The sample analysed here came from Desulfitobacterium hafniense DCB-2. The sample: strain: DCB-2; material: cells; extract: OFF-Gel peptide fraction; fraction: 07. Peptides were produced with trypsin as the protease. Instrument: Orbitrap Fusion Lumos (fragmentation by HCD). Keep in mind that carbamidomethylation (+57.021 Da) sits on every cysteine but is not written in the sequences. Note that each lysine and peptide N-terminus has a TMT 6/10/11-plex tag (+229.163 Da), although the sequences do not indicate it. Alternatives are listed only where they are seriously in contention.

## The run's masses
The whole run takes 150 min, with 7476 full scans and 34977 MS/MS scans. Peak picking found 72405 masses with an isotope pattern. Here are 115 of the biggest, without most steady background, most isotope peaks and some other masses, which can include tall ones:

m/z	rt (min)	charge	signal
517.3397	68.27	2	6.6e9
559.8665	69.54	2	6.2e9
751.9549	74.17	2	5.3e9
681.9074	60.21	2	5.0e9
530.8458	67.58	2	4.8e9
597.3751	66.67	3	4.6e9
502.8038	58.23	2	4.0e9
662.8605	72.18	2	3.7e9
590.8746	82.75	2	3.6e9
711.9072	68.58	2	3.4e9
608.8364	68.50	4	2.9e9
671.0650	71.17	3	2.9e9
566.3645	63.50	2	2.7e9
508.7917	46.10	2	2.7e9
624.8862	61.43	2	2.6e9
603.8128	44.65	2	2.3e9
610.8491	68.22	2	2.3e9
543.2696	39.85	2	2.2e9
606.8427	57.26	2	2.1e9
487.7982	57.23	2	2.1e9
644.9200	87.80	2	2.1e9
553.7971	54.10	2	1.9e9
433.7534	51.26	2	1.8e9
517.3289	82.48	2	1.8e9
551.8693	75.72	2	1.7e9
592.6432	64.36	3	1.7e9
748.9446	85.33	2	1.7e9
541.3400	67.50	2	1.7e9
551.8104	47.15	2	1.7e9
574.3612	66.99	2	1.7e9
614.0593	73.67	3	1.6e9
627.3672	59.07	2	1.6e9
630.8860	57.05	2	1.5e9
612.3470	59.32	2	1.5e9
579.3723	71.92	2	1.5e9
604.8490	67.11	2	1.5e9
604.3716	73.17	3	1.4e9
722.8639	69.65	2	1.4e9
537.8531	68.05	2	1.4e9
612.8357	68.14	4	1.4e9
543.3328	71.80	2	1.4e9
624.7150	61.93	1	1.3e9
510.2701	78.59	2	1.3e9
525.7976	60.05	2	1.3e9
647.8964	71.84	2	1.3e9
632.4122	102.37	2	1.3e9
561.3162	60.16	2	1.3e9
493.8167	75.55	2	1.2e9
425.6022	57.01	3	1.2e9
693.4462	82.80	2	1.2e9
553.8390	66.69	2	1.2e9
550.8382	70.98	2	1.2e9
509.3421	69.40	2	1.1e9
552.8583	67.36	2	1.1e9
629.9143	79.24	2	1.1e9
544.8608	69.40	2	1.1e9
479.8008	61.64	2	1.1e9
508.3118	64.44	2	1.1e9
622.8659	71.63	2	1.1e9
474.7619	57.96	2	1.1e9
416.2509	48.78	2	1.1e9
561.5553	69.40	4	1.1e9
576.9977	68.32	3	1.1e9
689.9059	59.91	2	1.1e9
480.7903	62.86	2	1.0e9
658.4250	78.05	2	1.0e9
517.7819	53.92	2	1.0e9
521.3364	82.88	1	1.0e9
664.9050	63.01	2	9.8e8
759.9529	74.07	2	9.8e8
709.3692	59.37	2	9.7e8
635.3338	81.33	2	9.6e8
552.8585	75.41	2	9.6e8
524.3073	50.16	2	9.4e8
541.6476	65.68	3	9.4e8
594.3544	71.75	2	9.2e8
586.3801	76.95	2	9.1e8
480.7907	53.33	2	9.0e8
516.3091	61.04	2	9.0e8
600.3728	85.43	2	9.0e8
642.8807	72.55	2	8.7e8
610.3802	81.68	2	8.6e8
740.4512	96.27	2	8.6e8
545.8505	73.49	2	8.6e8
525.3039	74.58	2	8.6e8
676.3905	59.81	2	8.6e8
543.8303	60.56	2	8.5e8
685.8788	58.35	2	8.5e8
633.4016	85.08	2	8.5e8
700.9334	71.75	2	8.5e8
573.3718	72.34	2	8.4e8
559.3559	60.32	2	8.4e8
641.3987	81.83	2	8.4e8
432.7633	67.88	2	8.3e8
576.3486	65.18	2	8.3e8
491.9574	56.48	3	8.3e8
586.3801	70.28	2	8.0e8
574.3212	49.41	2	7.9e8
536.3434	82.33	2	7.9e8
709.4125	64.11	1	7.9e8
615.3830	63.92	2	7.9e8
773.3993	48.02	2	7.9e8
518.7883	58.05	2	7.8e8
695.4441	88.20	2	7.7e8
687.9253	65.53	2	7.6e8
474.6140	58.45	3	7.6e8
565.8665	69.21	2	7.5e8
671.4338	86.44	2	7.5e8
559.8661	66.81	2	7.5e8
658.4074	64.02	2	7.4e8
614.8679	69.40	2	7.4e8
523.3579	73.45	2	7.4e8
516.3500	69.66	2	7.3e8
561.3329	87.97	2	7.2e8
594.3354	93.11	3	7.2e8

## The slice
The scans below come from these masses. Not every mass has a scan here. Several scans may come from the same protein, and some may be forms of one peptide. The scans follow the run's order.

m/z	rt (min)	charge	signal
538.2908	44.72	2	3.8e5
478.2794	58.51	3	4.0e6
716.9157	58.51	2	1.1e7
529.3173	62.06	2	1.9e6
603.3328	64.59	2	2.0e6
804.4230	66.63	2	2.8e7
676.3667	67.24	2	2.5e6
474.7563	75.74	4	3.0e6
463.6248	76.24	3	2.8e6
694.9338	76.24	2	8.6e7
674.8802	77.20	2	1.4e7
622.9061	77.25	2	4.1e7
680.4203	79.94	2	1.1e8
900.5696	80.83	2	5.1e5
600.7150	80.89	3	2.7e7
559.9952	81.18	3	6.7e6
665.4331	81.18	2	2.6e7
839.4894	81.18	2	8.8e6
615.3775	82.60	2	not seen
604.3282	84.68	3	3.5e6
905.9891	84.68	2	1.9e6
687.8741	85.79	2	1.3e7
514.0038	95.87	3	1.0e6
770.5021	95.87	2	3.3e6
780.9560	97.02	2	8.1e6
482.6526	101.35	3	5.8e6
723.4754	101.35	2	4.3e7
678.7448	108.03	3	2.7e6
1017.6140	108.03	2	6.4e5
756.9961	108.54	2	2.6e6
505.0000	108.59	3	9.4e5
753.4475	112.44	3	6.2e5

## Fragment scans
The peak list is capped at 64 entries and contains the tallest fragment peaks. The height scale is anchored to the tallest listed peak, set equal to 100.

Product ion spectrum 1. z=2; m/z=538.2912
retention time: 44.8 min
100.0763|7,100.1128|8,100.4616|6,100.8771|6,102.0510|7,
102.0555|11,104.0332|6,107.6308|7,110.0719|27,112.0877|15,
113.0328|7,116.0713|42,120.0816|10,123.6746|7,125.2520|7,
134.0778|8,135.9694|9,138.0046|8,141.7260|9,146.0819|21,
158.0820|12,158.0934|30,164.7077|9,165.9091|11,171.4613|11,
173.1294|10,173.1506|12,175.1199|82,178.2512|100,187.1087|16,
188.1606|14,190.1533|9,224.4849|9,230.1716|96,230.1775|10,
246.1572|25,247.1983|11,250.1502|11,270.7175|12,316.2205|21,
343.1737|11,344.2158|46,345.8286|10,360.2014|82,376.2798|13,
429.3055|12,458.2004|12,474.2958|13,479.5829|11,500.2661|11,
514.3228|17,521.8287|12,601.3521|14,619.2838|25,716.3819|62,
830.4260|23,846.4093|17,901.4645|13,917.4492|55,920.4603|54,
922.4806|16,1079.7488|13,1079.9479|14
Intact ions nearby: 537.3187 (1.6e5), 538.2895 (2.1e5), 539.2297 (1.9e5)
Fragment annotation: [(175.1199, "y1 +R"), (246.1572, "y2 +A"), (360.2014, "y3 +N"), (619.2838, "y6 +GSD"), (344.2158, "b1 +N"), (514.3228, "b3 +IG"), (601.3521, "b4 +S"), (716.3819, "b5 +D"), (830.4260, "b6 +N"), (901.4645, "b7 +A"), (158.0934, "y1-17"), (343.1737, "y3-17"), (458.2004, "y4-17"), (316.2205, "a1"), (429.3055, "a2"), (112.0877, "immonium R-17"), (230.1716, "cleaved tag")]
Best hit: NIGSDNAR, 99%

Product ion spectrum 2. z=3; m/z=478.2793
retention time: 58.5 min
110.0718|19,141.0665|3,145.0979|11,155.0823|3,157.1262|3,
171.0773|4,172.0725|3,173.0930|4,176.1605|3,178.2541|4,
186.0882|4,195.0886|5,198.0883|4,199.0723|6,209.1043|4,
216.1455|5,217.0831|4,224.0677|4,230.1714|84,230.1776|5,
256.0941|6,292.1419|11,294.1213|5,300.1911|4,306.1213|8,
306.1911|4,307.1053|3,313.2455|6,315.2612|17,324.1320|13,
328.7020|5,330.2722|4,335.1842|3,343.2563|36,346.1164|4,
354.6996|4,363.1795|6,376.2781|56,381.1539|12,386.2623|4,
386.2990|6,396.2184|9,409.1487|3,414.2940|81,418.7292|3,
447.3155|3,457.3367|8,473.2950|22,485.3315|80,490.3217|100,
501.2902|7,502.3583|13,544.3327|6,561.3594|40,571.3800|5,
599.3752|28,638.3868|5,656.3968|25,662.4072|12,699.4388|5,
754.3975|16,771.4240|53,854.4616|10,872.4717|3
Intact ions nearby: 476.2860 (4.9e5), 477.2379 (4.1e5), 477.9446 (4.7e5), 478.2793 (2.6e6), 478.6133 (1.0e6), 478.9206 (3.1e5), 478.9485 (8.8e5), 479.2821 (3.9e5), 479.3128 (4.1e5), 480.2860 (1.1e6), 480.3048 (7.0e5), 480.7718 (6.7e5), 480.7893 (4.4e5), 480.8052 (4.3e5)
Fragment annotation: [(376.2781, "y1 +K"), (490.3217, "y2 +N"), (561.3594, "y3 +A"), (662.4072, "y4 +T"), (343.2563, "b1 +I"), (414.2940, "b2 +A"), (485.3315, "b3 +A"), (599.3752, "b4 +N"), (656.3968, "b5 +G"), (771.4240, "b6 +D"), (872.4717, "b7 +T"), (473.2950, "y2-17"), (544.3327, "y3-17"), (638.3868, "b5-18"), (754.3975, "b6-17"), (854.4616, "b7-18"), (315.2612, "a1"), (386.2990, "a2"), (457.3367, "a3"), (571.3800, "a4"), (145.0979, "int TA-28"), (155.0823, "int TA-18"), (172.0725, "int NG"), (173.0930, "int TA"), (186.0882, "int AN"), (199.0723, "int DT-18"), (217.0831, "int DT"), (230.1714, "cleaved tag")]
Best hit: IAANGDTANK, 99%

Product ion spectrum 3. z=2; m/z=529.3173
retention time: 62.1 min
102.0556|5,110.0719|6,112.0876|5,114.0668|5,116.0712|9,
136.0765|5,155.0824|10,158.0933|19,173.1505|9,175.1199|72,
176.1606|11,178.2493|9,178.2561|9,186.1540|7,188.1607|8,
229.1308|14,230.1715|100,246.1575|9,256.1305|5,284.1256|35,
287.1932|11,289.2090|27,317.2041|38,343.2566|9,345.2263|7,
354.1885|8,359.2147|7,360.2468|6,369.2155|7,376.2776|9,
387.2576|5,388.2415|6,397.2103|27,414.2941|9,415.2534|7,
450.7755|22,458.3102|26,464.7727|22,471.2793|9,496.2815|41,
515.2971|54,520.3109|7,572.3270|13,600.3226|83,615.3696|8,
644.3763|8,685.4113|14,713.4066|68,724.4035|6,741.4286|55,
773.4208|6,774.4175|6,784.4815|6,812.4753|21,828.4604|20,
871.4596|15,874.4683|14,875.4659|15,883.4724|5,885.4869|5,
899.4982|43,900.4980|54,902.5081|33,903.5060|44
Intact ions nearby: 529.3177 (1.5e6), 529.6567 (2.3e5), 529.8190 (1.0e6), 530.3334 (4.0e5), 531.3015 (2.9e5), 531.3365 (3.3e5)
Fragment annotation: [(175.1199, "y1 +R"), (246.1575, "y2 +A"), (345.2263, "y3 +V"), (458.3102, "y4 +L"), (644.3763, "y6 +GE"), (741.4286, "y7 +P"), (317.2041, "b1 +S"), (471.2793, "b3 +PG"), (600.3226, "b4 +E"), (713.4066, "b5 +L"), (812.4753, "b6 +V"), (158.0933, "y1-17"), (229.1308, "y2-17"), (724.4035, "y7-17"), (289.2090, "a1"), (572.3270, "a4"), (685.4113, "a5"), (784.4815, "a6"), (520.3109, "precursor-18^2+"), (284.1256, "int PGE"), (397.2103, "int PGEL"), (496.2815, "int PGELV"), (102.0556, "immonium E"), (112.0876, "immonium R-17"), (230.1715, "cleaved tag")]
Best hit: SPGELVAR, 99%

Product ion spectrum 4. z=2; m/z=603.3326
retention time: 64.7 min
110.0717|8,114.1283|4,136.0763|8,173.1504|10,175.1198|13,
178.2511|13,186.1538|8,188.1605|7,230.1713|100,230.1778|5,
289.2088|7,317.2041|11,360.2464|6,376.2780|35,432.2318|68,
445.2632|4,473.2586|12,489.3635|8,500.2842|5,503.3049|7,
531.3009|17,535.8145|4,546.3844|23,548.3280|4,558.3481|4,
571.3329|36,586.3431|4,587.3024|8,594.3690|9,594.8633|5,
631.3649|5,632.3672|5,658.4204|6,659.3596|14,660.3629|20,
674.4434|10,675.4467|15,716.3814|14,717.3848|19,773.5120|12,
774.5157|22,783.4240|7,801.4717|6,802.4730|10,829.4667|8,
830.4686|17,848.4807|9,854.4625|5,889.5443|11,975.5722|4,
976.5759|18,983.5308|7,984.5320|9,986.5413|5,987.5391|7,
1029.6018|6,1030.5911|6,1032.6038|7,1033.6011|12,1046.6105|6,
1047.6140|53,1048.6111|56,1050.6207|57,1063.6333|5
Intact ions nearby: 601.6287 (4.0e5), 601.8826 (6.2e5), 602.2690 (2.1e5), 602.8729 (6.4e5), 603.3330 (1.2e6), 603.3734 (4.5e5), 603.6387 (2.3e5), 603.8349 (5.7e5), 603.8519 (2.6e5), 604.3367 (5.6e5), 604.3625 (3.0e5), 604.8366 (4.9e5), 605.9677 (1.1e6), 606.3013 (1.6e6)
Fragment annotation: no ion series assigned
Best hit: unknown
A peptide near this m/z would explain some peaks: SDVQGLK (2+, m/z 602.87): y1 376.2780, b2 432.2318, y2 489.3635, b3 531.3009, y3 546.3844, b4 659.3596, y4 674.4434, b5 716.3814, y5 773.5120, b6 829.4667

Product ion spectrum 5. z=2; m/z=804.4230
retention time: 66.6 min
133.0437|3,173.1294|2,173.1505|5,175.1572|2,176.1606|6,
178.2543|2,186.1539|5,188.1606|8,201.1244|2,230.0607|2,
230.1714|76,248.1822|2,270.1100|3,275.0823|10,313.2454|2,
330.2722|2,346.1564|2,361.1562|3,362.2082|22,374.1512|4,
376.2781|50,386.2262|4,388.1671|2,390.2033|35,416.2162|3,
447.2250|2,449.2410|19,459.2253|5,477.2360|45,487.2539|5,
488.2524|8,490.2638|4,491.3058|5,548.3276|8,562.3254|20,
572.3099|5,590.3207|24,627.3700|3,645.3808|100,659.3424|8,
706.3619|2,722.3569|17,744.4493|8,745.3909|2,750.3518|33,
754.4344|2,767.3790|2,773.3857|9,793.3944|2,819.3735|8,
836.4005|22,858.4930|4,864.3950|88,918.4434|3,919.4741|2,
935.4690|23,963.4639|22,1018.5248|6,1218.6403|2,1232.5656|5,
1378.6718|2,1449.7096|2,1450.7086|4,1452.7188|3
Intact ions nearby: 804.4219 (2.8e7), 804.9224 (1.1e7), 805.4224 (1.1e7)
Fragment annotation: [(376.2781, "y1 +K"), (491.3058, "y2 +D"), (548.3276, "y3 +G"), (645.3808, "y4 +P"), (744.4493, "y5 +V"), (858.4930, "y6 +N"), (1018.5248, "y7 +C"), (1218.6403, "y9 +SI"), (390.2033, "b1 +C"), (477.2360, "b2 +S"), (590.3207, "b3 +I"), (750.3518, "b4 +C"), (864.3950, "b5 +N"), (963.4639, "b6 +V"), (1232.5656, "b9 +PGD"), (627.3700, "y4-18"), (459.2253, "b2-18"), (572.3099, "b3-18"), (362.2082, "a1"), (449.2410, "a2"), (562.3254, "a3"), (722.3569, "a4"), (836.4005, "a5"), (935.4690, "a6"), (173.1294, "int SI-28"), (201.1244, "int SI"), (270.1100, "int PGD"), (275.0823, "int CN"), (361.1562, "int SIC"), (374.1512, "int CNV"), (388.1671, "int ICN"), (133.0437, "immonium C(cam)"), (230.1714, "cleaved tag")]
Best hit: CSICNVPGDK, 99%

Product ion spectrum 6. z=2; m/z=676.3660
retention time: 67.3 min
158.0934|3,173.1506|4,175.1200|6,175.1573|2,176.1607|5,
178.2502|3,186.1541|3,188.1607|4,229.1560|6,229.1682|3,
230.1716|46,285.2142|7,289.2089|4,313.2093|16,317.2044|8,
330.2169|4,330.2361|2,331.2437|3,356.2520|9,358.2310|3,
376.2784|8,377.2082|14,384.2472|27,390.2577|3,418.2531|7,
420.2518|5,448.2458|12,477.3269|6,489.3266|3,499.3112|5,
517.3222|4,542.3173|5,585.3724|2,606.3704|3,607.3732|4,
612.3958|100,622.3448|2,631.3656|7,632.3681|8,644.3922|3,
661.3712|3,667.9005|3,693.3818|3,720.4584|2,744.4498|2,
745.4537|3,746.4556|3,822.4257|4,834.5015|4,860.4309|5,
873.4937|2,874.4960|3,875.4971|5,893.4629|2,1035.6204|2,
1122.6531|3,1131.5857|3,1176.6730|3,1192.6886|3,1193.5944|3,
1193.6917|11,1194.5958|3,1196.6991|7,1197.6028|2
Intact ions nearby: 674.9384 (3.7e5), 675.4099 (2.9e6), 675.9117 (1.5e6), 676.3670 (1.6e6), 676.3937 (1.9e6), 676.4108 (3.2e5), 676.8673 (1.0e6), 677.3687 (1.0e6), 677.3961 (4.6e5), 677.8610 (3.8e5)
Fragment annotation: [(175.1200, "y1 +R"), (317.2044, "b1 +S"), (622.3448, "b4 +FSA"), (693.3818, "b5 +A"), (822.4257, "b6 +E"), (893.4629, "b7 +A"), (158.0934, "y1-17"), (289.2089, "a1"), (230.1716, "cleaved tag")]
Best hit: SFSAAEAVNAR, 90%

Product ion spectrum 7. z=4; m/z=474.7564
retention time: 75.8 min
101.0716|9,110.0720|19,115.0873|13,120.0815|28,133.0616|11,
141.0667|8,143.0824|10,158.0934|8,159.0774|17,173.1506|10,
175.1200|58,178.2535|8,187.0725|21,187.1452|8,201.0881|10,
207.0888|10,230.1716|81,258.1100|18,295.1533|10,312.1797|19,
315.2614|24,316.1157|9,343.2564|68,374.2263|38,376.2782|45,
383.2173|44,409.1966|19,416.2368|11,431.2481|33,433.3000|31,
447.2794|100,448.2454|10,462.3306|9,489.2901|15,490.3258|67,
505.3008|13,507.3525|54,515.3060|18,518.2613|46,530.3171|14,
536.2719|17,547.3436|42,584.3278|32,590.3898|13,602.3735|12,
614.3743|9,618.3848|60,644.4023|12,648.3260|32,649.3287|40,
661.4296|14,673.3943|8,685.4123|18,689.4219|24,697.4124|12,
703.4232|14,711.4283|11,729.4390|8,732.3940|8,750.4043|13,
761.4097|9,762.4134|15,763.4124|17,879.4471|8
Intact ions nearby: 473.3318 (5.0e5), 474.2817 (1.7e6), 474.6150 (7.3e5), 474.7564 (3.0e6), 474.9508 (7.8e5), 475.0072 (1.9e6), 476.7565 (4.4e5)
Fragment annotation: [(175.1200, "y1 +R"), (312.1797, "y2 +H"), (383.2173, "y3 +A"), (536.2719, "y4 +H[Oxidation]"), (750.4043, "y6 +TL"), (879.4471, "y7 +E"), (343.2564, "b1 +L"), (490.3258, "b2 +F"), (618.3848, "b3 +Q"), (689.4219, "b4 +A"), (158.0934, "y1-17"), (295.1533, "y2-17"), (518.2613, "y4-18"), (732.3940, "y6-18"), (315.2614, "a1"), (462.3306, "a2"), (590.3898, "a3"), (661.4296, "a4"), (258.1100, "int AAD"), (316.1157, "int DAE"), (101.0716, "immonium Q"), (110.0720, "immonium H"), (120.0815, "immonium F"), (230.1716, "cleaved tag")]
Best hit: LFQAAADAETLH[Oxidation]AHR, 90%

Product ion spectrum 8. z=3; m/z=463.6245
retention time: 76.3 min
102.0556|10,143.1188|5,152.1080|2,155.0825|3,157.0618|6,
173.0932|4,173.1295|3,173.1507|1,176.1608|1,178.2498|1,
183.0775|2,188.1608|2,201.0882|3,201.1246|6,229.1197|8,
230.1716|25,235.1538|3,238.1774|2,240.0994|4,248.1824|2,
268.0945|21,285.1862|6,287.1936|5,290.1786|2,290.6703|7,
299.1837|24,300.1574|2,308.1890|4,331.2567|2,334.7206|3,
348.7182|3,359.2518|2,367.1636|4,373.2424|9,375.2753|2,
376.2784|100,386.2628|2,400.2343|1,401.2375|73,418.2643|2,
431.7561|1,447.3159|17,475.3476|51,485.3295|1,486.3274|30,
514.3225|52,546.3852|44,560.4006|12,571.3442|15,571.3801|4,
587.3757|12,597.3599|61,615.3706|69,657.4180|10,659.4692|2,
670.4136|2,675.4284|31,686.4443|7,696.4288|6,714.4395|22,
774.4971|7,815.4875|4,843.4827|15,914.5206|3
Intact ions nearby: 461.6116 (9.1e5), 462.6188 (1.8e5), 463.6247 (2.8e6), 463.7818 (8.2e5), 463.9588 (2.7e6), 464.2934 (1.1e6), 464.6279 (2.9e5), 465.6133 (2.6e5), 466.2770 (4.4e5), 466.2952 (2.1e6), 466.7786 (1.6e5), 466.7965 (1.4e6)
Fragment annotation: [(376.2784, "y1 +K"), (475.3476, "y2 +V"), (238.1774, "y2^2+"), (546.3852, "y3 +A"), (675.4284, "y4 +E"), (774.4971, "y5 +V"), (287.1936, "b1 +G"), (401.2375, "b2 +N"), (514.3225, "b3 +L"), (615.3706, "b4 +T"), (714.4395, "b5 +V"), (843.4827, "b6 +E"), (914.5206, "b7 +A"), (359.2518, "y1-17"), (657.4180, "y4-18"), (597.3599, "b4-18"), (696.4288, "b5-18"), (373.2424, "a2"), (486.3274, "a3"), (587.3757, "a4"), (686.4443, "a5"), (815.4875, "a6"), (173.0932, "int EA-28"), (173.1295, "int TV-28"), (183.0775, "int EA-18"), (201.0882, "int EA"), (201.1246, "int TV"), (229.1197, "int VE"), (300.1574, "int VEA"), (102.0556, "immonium E"), (230.1716, "cleaved tag")]
Best hit: GNLTVEAVK, 99%

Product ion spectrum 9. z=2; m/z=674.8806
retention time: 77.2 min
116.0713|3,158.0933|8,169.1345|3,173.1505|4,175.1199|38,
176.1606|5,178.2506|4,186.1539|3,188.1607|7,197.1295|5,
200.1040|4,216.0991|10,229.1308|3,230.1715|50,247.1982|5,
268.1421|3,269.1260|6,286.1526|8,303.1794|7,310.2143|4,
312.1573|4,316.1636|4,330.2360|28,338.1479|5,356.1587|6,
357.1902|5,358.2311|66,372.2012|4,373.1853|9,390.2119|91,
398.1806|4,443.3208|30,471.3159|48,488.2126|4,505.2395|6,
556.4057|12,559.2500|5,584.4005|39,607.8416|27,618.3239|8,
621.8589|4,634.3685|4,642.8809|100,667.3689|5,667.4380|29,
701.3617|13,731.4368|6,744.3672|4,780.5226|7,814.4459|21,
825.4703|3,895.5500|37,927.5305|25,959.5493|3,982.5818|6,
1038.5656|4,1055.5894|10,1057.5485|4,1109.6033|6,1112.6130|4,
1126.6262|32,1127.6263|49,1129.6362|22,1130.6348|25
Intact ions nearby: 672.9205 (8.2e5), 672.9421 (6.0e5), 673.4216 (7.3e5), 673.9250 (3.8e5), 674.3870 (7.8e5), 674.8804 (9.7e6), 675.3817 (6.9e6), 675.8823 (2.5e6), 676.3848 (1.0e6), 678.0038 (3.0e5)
Fragment annotation: [(175.1199, "y1 +R"), (303.1794, "y2 +Q"), (390.2119, "y3 +S"), (505.2395, "y4 +D"), (618.3239, "y5 +L"), (358.2311, "b1 +Q"), (471.3159, "b2 +I"), (584.4005, "b3 +L"), (731.4368, "b4 +M[Oxidation]"), (959.5493, "b6 +LD"), (158.0933, "y1-17"), (286.1526, "y2-17"), (372.2012, "y3-18"), (373.1853, "y3-17"), (488.2126, "y4-17"), (701.3617, "y6-64"), (814.4459, "y7-64"), (927.5305, "y8-64"), (667.4380, "b4-64"), (780.5226, "b5-64"), (895.5500, "b6-64"), (982.5818, "b7-64"), (330.2360, "a1"), (443.3208, "a2"), (556.4057, "a3"), (642.8809, "precursor-64^2+"), (216.0991, "int SQ"), (230.1715, "cleaved tag")]
Best hit: QILM[Oxidation]LDSQR, 99%

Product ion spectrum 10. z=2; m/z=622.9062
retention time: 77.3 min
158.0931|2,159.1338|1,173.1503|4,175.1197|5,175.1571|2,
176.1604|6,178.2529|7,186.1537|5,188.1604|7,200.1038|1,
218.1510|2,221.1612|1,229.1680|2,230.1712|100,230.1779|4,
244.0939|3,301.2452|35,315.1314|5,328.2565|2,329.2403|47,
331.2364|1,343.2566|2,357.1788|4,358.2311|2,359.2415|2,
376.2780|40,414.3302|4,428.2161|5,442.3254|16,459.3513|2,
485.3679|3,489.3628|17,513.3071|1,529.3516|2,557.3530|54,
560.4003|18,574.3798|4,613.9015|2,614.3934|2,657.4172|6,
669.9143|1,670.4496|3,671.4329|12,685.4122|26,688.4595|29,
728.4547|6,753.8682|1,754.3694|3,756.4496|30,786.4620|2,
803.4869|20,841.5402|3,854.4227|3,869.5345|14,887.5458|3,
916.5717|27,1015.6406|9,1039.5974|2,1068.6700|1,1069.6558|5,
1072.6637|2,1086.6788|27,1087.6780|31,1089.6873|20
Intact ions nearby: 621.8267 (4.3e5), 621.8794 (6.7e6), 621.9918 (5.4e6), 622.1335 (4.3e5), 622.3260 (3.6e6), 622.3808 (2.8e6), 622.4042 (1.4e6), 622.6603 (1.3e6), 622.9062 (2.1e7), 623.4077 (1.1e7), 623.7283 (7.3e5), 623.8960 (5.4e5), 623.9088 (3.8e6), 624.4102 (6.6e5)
Fragment annotation: [(376.2780, "y1 +K"), (489.3628, "y2 +I"), (560.4003, "y3 +A"), (688.4595, "y4 +Q"), (803.4869, "y5 +D"), (916.5717, "y6 +I"), (329.2403, "b1 +V"), (442.3254, "b2 +I"), (557.3530, "b3 +D"), (685.4122, "b4 +Q"), (756.4496, "b5 +A"), (869.5345, "b6 +I"), (670.4496, "y4-18"), (671.4329, "y4-17"), (786.4620, "y5-17"), (301.2452, "a1"), (414.3302, "a2"), (657.4172, "a4"), (728.4547, "a5"), (841.5402, "a6"), (613.9015, "precursor-18^2+"), (614.3934, "precursor-17^2+"), (200.1038, "int QA"), (244.0939, "int DQ"), (315.1314, "int DQA"), (357.1788, "int IDQ"), (428.2161, "int IDQA"), (230.1712, "cleaved tag")]
Best hit: VIDQAIK, 99%

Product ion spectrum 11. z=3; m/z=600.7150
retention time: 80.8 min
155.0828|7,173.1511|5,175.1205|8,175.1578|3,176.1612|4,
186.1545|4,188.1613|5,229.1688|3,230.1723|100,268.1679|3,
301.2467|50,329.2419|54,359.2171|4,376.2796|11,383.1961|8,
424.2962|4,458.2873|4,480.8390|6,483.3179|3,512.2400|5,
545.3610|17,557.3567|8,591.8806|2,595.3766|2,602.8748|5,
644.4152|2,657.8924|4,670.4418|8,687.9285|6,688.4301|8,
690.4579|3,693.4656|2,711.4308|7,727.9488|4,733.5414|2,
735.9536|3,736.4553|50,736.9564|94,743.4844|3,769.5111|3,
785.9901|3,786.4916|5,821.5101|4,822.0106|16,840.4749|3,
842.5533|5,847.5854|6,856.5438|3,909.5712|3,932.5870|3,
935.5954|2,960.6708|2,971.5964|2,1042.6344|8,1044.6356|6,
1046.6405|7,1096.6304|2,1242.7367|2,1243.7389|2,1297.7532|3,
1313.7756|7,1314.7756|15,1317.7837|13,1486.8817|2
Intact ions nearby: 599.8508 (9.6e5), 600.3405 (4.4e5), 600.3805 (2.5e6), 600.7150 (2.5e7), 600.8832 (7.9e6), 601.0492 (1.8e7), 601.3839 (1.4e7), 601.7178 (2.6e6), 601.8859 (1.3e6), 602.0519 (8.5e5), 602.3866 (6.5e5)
Fragment annotation: [(376.2796, "y1 +K"), (733.5414, "y2 +K"), (847.5854, "y3 +N"), (424.2962, "y3^2+"), (960.6708, "y4 +I"), (480.8390, "y4^2+"), (545.3610, "y5^2+ +E"), (602.8748, "y6^2+ +D"), (687.9285, "y8^2+ +GI"), (736.4553, "y9^2+ +P"), (329.2419, "b1 +V"), (483.3179, "b3 +PG"), (711.4308, "b5 +ID"), (840.4749, "b6 +E"), (727.9488, "y9-17^2+"), (301.2467, "a1"), (268.1679, "int PGI"), (383.1961, "int PGID"), (512.2400, "int PGIDE"), (230.1723, "cleaved tag"), (688.4301, "y8^2+ isotope")]
Best hit: VPGIDEINKK, 99%

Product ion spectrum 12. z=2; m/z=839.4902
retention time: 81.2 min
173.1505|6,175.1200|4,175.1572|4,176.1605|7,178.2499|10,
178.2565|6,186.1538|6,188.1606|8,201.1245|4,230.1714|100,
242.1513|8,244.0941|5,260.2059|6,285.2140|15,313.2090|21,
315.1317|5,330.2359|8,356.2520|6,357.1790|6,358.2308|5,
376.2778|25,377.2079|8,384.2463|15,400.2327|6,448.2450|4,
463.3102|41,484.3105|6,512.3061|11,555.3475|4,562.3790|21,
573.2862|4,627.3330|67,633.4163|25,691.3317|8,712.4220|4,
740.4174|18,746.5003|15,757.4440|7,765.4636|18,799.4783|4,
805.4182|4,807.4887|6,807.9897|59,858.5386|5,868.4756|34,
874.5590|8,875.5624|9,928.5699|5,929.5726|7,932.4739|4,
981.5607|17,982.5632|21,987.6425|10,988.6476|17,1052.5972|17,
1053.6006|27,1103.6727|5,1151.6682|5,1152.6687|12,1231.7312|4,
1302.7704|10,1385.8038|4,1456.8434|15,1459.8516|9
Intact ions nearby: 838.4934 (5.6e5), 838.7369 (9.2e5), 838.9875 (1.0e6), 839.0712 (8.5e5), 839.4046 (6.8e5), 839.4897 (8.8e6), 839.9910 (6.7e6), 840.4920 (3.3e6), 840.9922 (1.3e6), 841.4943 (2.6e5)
Fragment annotation: [(376.2778, "y1 +K"), (463.3102, "y2 +S"), (562.3790, "y3 +V"), (633.4163, "y4 +A"), (746.5003, "y5 +L"), (874.5590, "y6 +Q"), (987.6425, "y7 +L"), (377.2079, "b1 +M[Oxidation]"), (448.2450, "b2 +A"), (691.3317, "b4 +QD"), (932.4739, "b6 +LQ"), (384.2463, "b2-64"), (512.3061, "b3-64"), (627.3330, "b4-64"), (740.4174, "b5-64"), (868.4756, "b6-64"), (981.5607, "b7-64"), (1052.5972, "b8-64"), (1151.6682, "b9-64"), (807.4887, "precursor-64^2+"), (230.1714, "cleaved tag"), (875.5624, "y6 isotope")]
Best hit: M[Oxidation]AQDLQLAVSK, 99%

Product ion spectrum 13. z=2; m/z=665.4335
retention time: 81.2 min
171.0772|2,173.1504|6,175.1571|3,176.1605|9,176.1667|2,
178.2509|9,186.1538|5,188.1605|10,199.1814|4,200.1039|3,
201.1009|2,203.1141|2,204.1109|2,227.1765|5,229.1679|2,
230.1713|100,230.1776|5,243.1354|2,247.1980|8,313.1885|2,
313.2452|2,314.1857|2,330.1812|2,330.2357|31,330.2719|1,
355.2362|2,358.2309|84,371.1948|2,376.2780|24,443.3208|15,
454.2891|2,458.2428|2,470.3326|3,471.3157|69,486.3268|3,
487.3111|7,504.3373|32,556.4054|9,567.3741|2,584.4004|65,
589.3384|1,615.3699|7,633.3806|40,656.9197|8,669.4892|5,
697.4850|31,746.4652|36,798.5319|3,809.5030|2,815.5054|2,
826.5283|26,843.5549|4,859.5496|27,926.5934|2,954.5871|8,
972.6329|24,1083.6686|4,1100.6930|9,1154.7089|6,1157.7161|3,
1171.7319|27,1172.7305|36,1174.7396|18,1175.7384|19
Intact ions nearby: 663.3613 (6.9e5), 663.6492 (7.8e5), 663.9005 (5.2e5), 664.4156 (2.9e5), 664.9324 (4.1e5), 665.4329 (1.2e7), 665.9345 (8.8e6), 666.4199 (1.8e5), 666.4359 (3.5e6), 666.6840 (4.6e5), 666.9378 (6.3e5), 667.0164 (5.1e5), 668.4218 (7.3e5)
Fragment annotation: [(376.2780, "y1 +K"), (504.3373, "y2 +Q"), (633.3806, "y3 +E"), (746.4652, "y4 +I"), (859.5496, "y5 +L"), (972.6329, "y6 +L"), (358.2309, "b1 +Q"), (471.3157, "b2 +L"), (584.4004, "b3 +L"), (697.4850, "b4 +I"), (826.5283, "b5 +E"), (954.5871, "b6 +Q"), (486.3268, "y2-18"), (487.3111, "y2-17"), (615.3699, "y3-18"), (454.2891, "b2-17"), (567.3741, "b3-17"), (809.5030, "b5-17"), (330.2357, "a1"), (443.3208, "a2"), (556.4054, "a3"), (669.4892, "a4"), (798.5319, "a5"), (926.5934, "a6"), (656.9197, "precursor-17^2+"), (199.1814, "int LL-28"), (227.1765, "int LL"), (243.1354, "int IE"), (371.1948, "int IEQ"), (230.1713, "cleaved tag")]
Best hit: QLLIEQK, 99%

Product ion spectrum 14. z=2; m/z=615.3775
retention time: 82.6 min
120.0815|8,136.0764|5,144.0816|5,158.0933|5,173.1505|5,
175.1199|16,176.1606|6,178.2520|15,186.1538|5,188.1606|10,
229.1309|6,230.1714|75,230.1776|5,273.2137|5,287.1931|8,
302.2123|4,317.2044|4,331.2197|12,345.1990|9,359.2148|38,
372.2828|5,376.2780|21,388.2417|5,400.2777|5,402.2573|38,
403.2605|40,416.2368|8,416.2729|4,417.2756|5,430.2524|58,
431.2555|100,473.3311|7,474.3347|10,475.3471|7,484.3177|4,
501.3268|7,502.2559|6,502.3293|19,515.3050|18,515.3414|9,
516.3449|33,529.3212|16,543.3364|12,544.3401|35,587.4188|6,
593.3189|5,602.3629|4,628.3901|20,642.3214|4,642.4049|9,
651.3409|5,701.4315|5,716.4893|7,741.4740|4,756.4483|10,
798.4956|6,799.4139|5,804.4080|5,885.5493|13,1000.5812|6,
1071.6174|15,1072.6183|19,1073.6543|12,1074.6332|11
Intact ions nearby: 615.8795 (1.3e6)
Fragment annotation: [(175.1199, "y1 +R"), (602.3629, "y6"), (701.4315, "y7 +V"), (885.5493, "y9 +AL"), (345.1990, "b1 +D"), (416.2368, "b2 +A"), (529.3212, "b3 +L"), (628.3901, "b4 +V"), (741.4740, "b5 +L"), (798.4956, "b6 +G"), (158.0933, "y1-17"), (229.1309, "y2-17"), (317.2044, "a1"), (388.2417, "a2"), (501.3268, "a3"), (230.1714, "cleaved tag")]
Best hit: DALVLGSVAR, 90%

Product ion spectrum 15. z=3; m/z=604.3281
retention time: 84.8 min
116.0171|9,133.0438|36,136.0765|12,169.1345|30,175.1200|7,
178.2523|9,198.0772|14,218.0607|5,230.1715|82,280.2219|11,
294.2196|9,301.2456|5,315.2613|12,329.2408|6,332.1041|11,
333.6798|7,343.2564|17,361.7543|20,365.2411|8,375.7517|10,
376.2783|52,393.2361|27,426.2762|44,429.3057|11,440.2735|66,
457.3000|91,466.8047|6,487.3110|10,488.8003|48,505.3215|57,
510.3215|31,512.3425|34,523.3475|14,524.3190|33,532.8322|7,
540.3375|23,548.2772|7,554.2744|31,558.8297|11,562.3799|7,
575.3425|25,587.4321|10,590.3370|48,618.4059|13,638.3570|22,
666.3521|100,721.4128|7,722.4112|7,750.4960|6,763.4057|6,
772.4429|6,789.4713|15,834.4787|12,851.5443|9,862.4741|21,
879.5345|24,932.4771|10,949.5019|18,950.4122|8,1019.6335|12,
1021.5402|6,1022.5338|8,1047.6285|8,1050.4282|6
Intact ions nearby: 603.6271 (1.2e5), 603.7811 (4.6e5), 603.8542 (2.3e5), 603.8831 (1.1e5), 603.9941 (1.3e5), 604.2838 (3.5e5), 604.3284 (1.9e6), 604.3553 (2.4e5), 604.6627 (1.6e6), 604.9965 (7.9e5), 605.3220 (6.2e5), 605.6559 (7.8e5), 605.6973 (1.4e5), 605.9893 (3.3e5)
Fragment annotation: [(376.2783, "y1 +K"), (505.3215, "y2 +E"), (618.4059, "y3 +I"), (789.4713, "y5 +GN"), (949.5019, "y6 +C"), (393.2361, "b1 +Y"), (666.3521, "b3 +LC"), (763.4057, "b4 +P"), (862.4741, "b5 +V"), (487.3110, "y2-18"), (772.4429, "y5-17"), (932.4771, "y6-17"), (365.2411, "a1"), (638.3570, "a3"), (834.4787, "a5"), (332.1041, "int CGN"), (133.0438, "immonium C(cam)"), (136.0765, "immonium Y"), (230.1715, "cleaved tag")]
Best hit: YLCPVCGNIEK, 99%

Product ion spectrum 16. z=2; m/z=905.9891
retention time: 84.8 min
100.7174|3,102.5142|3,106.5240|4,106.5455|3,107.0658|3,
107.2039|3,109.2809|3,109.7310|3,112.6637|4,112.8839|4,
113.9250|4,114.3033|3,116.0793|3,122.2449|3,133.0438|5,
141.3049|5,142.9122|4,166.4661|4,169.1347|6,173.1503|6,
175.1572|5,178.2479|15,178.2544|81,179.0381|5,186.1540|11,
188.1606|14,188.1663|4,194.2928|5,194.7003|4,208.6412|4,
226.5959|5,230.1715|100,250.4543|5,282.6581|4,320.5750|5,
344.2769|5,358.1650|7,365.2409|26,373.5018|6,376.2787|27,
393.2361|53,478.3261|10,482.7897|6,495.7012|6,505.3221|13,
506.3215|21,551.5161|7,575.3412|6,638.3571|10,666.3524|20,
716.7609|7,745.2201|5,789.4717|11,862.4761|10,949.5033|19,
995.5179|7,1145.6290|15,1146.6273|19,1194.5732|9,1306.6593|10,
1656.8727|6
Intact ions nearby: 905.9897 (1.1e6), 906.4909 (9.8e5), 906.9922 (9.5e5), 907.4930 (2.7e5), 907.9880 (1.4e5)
The same neutral mass as scan 15, in a different charge state and at about the same time. Recurring here: that scan's b1, b3, b5, y1, y2, y5 and y6.
Fragment annotation: [(376.2787, "y1 +K"), (505.3221, "y2 +E"), (789.4717, "y5 +GNI"), (949.5033, "y6 +C"), (1145.6290, "y8 +PV"), (393.2361, "b1 +Y"), (506.3215, "b2 +L"), (666.3524, "b3 +C"), (862.4761, "b5 +PV"), (1306.6593, "b9"), (365.2409, "a1"), (478.3261, "a2"), (638.3571, "a3"), (133.0438, "immonium C(cam)"), (230.1715, "cleaved tag"), (1146.6273, "y8 isotope")]
Best hit: YLCPVCGNIEK, 99%

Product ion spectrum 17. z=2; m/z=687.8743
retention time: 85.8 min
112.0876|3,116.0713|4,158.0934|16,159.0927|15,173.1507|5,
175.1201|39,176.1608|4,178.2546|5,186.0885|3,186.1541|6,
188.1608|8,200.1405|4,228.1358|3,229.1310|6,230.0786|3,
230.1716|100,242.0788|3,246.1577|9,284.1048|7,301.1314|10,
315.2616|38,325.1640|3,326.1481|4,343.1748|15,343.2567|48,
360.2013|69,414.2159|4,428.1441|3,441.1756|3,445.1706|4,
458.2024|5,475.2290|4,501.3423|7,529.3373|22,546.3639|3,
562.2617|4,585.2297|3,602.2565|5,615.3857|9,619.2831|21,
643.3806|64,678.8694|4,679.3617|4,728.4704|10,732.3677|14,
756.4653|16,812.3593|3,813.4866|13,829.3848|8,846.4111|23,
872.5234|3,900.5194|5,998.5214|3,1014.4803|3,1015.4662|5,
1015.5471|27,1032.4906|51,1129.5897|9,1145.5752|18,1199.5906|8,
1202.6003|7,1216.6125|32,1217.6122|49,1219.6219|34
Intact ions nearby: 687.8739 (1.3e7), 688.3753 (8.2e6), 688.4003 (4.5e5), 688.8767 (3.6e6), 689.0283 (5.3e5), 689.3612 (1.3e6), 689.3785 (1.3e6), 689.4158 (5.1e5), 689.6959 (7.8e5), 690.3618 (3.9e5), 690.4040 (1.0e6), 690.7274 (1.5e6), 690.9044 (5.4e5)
Against scan 1, the neutral mass is about 299.17 Da heavier. Recurring here: scan 1's y1, y2, y3 and y6. Shifted by that mass: that scan's b1 to 643.3806 (b3 here), b3 to 813.4866 (b5 here), b4 to 900.5194 (b6 here), b5 to 1015.5471 (b7 here), b6 to 1129.5897 (b8 here).
Fragment annotation: [(175.1201, "y1 +R"), (246.1577, "y2 +A"), (360.2013, "y3 +N"), (475.2290, "y4 +D"), (562.2617, "y5 +S"), (619.2831, "y6 +G"), (732.3677, "y7 +I"), (846.4111, "y8 +N"), (1032.4906, "y9 +W"), (343.2567, "b1 +L"), (529.3373, "b2 +W"), (643.3806, "b3 +N"), (756.4653, "b4 +I"), (813.4866, "b5 +G"), (900.5194, "b6 +S"), (1015.5471, "b7 +D"), (1129.5897, "b8 +N"), (158.0934, "y1-17"), (229.1310, "y2-17"), (343.1748, "y3-17"), (458.2024, "y4-17"), (602.2565, "y6-17"), (829.3848, "y8-17"), (1014.4803, "y9-18"), (1015.4662, "y9-17"), (998.5214, "b7-17"), (315.2616, "a1"), (501.3423, "a2"), (615.3857, "a3"), (728.4704, "a4"), (872.5234, "a6"), (678.8694, "precursor-18^2+"), (679.3617, "precursor-17^2+"), (186.0885, "int NA"), (200.1405, "int NI-28"), (228.1358, "int NI"), (230.0786, "int DN"), (301.1314, "int WN"), (414.2159, "int WNI"), (112.0876, "immonium R-17"), (159.0927, "immonium W"), (230.1716, "cleaved tag")]
Best hit: LWNIGSDNAR, 99%

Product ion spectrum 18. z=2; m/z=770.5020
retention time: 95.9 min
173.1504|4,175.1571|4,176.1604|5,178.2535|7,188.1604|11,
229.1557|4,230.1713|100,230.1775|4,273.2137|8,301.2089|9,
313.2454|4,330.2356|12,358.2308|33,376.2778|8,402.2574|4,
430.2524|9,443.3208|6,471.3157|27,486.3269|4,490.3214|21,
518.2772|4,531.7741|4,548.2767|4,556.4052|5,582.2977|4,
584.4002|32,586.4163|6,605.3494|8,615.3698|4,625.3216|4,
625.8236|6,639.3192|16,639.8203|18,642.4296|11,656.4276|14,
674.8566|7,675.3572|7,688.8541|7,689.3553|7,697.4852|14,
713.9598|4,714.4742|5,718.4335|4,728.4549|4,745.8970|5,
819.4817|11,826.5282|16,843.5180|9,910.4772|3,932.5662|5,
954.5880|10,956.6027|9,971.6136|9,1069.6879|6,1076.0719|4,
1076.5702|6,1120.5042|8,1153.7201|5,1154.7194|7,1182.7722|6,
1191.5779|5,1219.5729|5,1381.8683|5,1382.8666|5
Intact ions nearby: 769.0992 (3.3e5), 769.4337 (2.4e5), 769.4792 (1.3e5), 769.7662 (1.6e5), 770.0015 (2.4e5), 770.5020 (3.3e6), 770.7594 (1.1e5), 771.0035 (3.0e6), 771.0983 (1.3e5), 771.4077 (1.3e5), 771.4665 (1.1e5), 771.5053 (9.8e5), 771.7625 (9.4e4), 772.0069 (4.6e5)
Against scan 13, this peptide measures about 210.14 Da heavier. Recurring here: scan 13's b1, b2, b3, b4, b5 and b6. Shifted by that mass: that scan's y1 to 586.4163 (y3 here), y2 to 714.4742 (y4 here), y3 to 843.5180 (y5 here), y4 to 956.6027 (y6 here), y5 to 1069.6879 (y7 here).
Fragment annotation: [(229.1557, "y2 +PL"), (586.4163, "y3 +K"), (714.4742, "y4 +Q"), (843.5180, "y5 +E"), (956.6027, "y6 +I"), (1069.6879, "y7 +L"), (1182.7722, "y8 +L"), (358.2308, "b1 +Q"), (471.3157, "b2 +L"), (584.4002, "b3 +L"), (697.4852, "b4 +I"), (826.5282, "b5 +E"), (954.5880, "b6 +Q"), (656.4276, "b7^2+ +K"), (330.2356, "a1"), (443.3208, "a2"), (556.4052, "a3"), (615.3698, "int EQK"), (728.4549, "int IEQK"), (230.1713, "cleaved tag")]
Best hit: QLLIEQKPL, 99%

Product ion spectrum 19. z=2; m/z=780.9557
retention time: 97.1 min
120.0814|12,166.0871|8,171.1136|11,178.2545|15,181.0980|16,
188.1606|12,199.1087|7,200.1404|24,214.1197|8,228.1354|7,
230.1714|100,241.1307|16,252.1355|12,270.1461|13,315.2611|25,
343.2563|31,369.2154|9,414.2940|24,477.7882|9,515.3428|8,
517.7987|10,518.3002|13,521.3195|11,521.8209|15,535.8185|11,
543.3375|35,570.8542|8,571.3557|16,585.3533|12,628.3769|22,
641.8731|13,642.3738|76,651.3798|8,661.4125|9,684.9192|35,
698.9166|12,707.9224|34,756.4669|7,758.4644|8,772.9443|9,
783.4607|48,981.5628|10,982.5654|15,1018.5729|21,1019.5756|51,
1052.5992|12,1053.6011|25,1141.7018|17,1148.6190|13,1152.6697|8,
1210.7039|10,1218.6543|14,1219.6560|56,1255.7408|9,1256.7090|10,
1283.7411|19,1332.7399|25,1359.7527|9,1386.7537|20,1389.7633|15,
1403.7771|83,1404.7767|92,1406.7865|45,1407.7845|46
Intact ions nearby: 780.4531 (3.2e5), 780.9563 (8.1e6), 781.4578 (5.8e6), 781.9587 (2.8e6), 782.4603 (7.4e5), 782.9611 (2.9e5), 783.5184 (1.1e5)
Fragment annotation: [(166.0871, "y1 +F"), (1018.5729, "y9"), (1218.6543, "y11 +AE"), (343.2563, "b1 +L"), (414.2940, "b2 +A"), (543.3375, "b3 +E"), (641.8731, "b10^2+"), (783.4607, "b5-17"), (981.5628, "b7-17"), (1052.5992, "b8-17"), (315.2611, "a1"), (515.3428, "a3"), (120.0814, "immonium F"), (230.1714, "cleaved tag")]
Best hit: LAETRPTAVNLF, 55%

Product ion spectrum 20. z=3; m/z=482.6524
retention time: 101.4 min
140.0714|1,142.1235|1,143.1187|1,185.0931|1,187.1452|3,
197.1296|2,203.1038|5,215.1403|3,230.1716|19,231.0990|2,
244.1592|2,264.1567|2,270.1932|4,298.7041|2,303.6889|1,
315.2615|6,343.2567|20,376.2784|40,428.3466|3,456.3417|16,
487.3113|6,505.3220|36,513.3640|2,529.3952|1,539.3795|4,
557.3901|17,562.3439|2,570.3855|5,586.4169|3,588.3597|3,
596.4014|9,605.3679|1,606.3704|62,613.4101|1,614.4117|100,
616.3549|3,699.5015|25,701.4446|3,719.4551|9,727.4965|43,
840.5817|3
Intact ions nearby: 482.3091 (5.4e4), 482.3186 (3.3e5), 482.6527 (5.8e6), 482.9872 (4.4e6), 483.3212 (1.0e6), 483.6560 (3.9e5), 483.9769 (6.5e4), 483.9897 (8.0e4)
Fragment annotation: [(376.2784, "y1 +K"), (505.3220, "y2 +E"), (606.3704, "y3 +T"), (303.6889, "y3^2+"), (719.4551, "y4 +I"), (343.2567, "b1 +L"), (456.3417, "b2 +I"), (557.3901, "b3 +T"), (614.4117, "b4 +G"), (727.4965, "b5 +I"), (840.5817, "b6 +I"), (487.3113, "y2-18"), (244.1592, "y2-18^2+"), (588.3597, "y3-18"), (701.4446, "y4-18"), (539.3795, "b3-18"), (596.4014, "b4-18"), (315.2615, "a1"), (428.3466, "a2"), (529.3952, "a3"), (586.4169, "a4"), (699.5015, "a5"), (187.1452, "int IT-28"), (197.1296, "int IT-18"), (203.1038, "int TE-28"), (215.1403, "int IT"), (231.0990, "int TE"), (230.1716, "cleaved tag")]
Best hit: LITGIITEK, 99%

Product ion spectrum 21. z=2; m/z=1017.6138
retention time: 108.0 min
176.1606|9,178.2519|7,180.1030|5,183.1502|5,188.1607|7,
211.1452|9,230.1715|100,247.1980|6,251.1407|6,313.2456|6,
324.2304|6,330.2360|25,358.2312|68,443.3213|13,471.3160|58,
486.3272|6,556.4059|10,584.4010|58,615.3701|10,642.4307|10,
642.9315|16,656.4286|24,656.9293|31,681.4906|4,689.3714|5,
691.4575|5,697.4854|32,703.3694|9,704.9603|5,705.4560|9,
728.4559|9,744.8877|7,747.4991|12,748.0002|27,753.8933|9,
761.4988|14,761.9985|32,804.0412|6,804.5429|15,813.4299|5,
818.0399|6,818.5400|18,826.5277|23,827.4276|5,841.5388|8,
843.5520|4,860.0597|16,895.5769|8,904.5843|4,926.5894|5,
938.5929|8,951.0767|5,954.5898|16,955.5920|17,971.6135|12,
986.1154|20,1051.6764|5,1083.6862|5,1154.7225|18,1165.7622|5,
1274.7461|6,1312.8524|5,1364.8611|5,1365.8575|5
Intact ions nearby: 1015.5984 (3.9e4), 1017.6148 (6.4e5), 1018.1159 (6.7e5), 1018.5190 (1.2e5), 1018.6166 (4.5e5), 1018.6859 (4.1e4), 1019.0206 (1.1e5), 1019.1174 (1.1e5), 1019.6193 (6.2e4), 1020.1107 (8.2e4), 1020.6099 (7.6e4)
Relative to scan 18, the neutral mass is about 494.22 Da heavier. The peaks in common include that scan's b1, b2, b3, b4, b5, b6 and b7^2+.
Fragment annotation: [(358.2312, "b1 +Q"), (471.3160, "b2 +L"), (584.4010, "b3 +L"), (697.4854, "b4 +I"), (826.5277, "b5 +E"), (954.5898, "b6 +Q"), (656.4286, "b7^2+ +K"), (704.9603, "b8^2+ +P"), (761.4988, "b9^2+ +L"), (818.0399, "b10^2+ +L"), (330.2360, "a1"), (443.3213, "a2"), (556.4059, "a3"), (926.5894, "a6"), (324.2304, "int PLL"), (615.3701, "int EQK"), (681.4906, "int KPLL"), (728.4559, "int IEQK"), (230.1715, "cleaved tag"), (656.9293, "b7^2+ isotope"), (955.5920, "b6 isotope")]
Best hit: QLLIEQKPLLM[Oxidation]AY, 99%

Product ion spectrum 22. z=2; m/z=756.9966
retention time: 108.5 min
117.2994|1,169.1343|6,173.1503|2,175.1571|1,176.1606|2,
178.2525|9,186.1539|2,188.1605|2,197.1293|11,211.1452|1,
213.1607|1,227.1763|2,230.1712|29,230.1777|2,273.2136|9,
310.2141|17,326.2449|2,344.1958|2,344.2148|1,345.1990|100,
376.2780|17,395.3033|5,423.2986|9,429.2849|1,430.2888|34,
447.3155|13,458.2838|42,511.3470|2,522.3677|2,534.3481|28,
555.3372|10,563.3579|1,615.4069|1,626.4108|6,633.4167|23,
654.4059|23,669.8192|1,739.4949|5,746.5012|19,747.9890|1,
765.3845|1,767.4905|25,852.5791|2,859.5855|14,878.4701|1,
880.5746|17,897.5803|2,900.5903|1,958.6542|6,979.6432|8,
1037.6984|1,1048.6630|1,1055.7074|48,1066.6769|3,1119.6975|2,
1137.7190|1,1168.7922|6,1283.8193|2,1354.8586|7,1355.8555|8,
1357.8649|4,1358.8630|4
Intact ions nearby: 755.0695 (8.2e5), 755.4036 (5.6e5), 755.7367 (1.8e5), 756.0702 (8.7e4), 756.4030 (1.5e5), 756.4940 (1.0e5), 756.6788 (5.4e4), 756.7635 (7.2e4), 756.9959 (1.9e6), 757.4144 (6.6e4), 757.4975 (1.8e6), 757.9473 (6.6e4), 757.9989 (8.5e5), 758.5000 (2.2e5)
Fragment annotation: [(376.2780, "y1 +K"), (447.3155, "y2 +A"), (534.3481, "y3 +S"), (633.4167, "y4 +V"), (746.5012, "y5 +L"), (859.5855, "y6 +L"), (958.6542, "y7 +V"), (1055.7074, "y8 +P"), (1168.7922, "y9 +I"), (345.1990, "b1 +D"), (458.2838, "b2 +I"), (555.3372, "b3 +P"), (654.4059, "b4 +V"), (767.4905, "b5 +L"), (880.5746, "b6 +L"), (979.6432, "b7 +V"), (1066.6769, "b8 +S"), (1137.7190, "b9 +A"), (615.4069, "y4-18"), (1037.6984, "y8-18"), (1048.6630, "b8-18"), (1119.6975, "b9-18"), (626.4108, "a4"), (739.4949, "a5"), (852.5791, "a6"), (747.9890, "precursor-18^2+"), (169.1343, "int PV-28"), (197.1293, "int PV"), (211.1452, "int IP"), (213.1607, "int VL"), (227.1763, "int LL"), (310.2141, "int IPV"), (326.2449, "int VLL"), (423.2986, "int IPVL"), (522.3677, "int PVLLV"), (230.1712, "cleaved tag")]
Best hit: DIPVLLVSAK, 99%

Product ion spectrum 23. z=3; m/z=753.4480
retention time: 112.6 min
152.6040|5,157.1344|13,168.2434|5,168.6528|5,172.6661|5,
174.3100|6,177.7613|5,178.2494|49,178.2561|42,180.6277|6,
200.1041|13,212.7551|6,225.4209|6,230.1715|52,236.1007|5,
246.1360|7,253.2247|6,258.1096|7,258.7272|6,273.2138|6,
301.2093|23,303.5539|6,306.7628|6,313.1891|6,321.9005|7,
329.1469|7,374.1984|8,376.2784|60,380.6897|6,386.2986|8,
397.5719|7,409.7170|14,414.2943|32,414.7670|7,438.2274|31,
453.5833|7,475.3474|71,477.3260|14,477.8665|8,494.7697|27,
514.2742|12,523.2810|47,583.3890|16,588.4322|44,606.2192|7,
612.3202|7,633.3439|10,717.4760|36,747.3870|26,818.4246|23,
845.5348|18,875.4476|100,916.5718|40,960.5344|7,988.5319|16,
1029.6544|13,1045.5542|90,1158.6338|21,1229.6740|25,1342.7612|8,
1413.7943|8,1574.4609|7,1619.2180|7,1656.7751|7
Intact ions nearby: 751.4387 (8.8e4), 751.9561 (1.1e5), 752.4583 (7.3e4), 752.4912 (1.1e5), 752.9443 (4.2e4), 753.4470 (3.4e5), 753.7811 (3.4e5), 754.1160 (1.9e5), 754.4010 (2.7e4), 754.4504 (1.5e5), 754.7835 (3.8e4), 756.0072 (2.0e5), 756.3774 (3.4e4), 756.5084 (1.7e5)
Fragment annotation: [(376.2784, "y1 +K"), (475.3474, "y2 +V"), (588.4322, "y3 +I"), (717.4760, "y4 +E"), (845.5348, "y5 +Q"), (916.5718, "y6 +A"), (1029.6544, "y7 +I"), (633.3439, "b4"), (747.3870, "b6 +GG"), (818.4246, "b7 +A"), (875.4476, "b8 +G"), (988.5319, "b9 +L"), (1045.5542, "b10 +G"), (1158.6338, "b11 +L"), (1229.6740, "b12 +A"), (1342.7612, "b13 +I"), (1413.7943, "b14 +A"), (960.5344, "a9"), (200.1041, "int AQ"), (258.1096, "int QE"), (313.1891, "int IAQ"), (329.1469, "int AQE"), (230.1715, "cleaved tag")]
Best hit: STNTGGAGLGLAIAQEIVK, 99%

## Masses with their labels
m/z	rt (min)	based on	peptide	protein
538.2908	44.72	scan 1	NIGSDNAR	FAD:protein FMN transferase (B8FP31)
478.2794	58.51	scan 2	IAANGDTANK	mtnA
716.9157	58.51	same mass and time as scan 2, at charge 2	IAANGDTANK	mtnA
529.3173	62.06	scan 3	SPGELVAR	Stage 0 sporulation protein A homolog (B8FYL8)
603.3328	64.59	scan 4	unassigned	-
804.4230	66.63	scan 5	CSICNVPGDK	Rubrerythrin (B8FT92)
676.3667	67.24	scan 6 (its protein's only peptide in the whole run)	SFSAAEAVNAR	DUF3828 domain-containing protein (B8G253) (rests on one peptide)
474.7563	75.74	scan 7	LFQAAADAETLH[Oxidation]AHR	Rubrerythrin (B8FT92)
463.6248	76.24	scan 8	GNLTVEAVK	Methyl-accepting chemotaxis sensory transducer (B8FPD3)
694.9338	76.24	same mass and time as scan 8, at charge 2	GNLTVEAVK	Methyl-accepting chemotaxis sensory transducer (B8FPD3)
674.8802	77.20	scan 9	QILM[Oxidation]LDSQR	Extracellular solute-binding protein family 1 (B8FVA1)
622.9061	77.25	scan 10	VIDQAIK	Methyl-accepting chemotaxis sensory transducer (B8FPD3)
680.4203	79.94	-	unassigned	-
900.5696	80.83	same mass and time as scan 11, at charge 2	VPGIDEINKK	FAD:protein FMN transferase (B8FP31)
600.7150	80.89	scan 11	VPGIDEINKK	FAD:protein FMN transferase (B8FP31)
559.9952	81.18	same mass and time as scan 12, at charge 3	M[Oxidation]AQDLQLAVSK	Methyl-accepting chemotaxis sensory transducer (B8FPD3)
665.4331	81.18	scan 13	QLLIEQK	Extracellular solute-binding protein family 1 (B8FVA1)
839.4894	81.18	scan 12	M[Oxidation]AQDLQLAVSK	Methyl-accepting chemotaxis sensory transducer (B8FPD3)
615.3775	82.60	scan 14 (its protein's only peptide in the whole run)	DALVLGSVAR	Glycosyl transferase group 1 (B8FZ02) (rests on one peptide)
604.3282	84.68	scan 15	YLCPVCGNIEK	Rubrerythrin (B8FT92)
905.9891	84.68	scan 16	YLCPVCGNIEK	Rubrerythrin (B8FT92)
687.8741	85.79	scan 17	LWNIGSDNAR	FAD:protein FMN transferase (B8FP31)
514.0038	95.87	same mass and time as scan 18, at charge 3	QLLIEQKPL	Extracellular solute-binding protein family 1 (B8FVA1)
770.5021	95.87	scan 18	QLLIEQKPL	Extracellular solute-binding protein family 1 (B8FVA1)
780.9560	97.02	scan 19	LAETRPTAVNLF (uncertain)	mtnA, if the peptide is right
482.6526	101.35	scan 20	LITGIITEK	mtnA
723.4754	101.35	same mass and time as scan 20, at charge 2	LITGIITEK	mtnA
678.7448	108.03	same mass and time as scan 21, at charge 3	QLLIEQKPLLM[Oxidation]AY	Extracellular solute-binding protein family 1 (B8FVA1)
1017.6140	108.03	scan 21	QLLIEQKPLLM[Oxidation]AY	Extracellular solute-binding protein family 1 (B8FVA1)
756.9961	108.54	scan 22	DIPVLLVSAK	Stage 0 sporulation protein A homolog (B8FYL8)
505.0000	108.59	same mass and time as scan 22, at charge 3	DIPVLLVSAK	Stage 0 sporulation protein A homolog (B8FYL8)
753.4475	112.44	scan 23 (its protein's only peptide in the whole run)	STNTGGAGLGLAIAQEIVK	histidine kinase (B8FPP8) (rests on one peptide)

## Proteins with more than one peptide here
- Scans 1, 11 and 17: 3 peptides of FAD:protein FMN transferase (Dhaf_1504, B8FP31). These scans cover residues 138-157 of its 366 residues.
- Scans 2 and 20: 2 peptides of Methylthioribose-1-phosphate isomerase (mtnA, B8FRM1). These scans cover residues 237-246 and 319-327 of its 345 residues. Scan 19 may belong here too.
- Scans 3 and 22: 2 peptides of Stage 0 sporulation protein A homolog (Dhaf_2918, B8FYL8). These scans cover residues 72-81 and 104-111 of its 232 residues.
- Scans 5, 7, 15 and 16: 3 peptides of Rubrerythrin (Dhaf_2295, B8FT92). These scans cover residues 42-56, 135-145 and 151-160 of its 164 residues.
- Scans 8, 10 and 12: 3 peptides of Methyl-accepting chemotaxis sensory transducer (Dhaf_1610, B8FPD3). These scans cover residues 233-241, 356-362 and 559-569 of its 572 residues.
- Scans 9, 13, 18 and 21: 4 peptides of Extracellular solute-binding protein family 1 (Dhaf_2583, B8FVA1). These scans cover residues 164-172 and 199-211 of its 349 residues.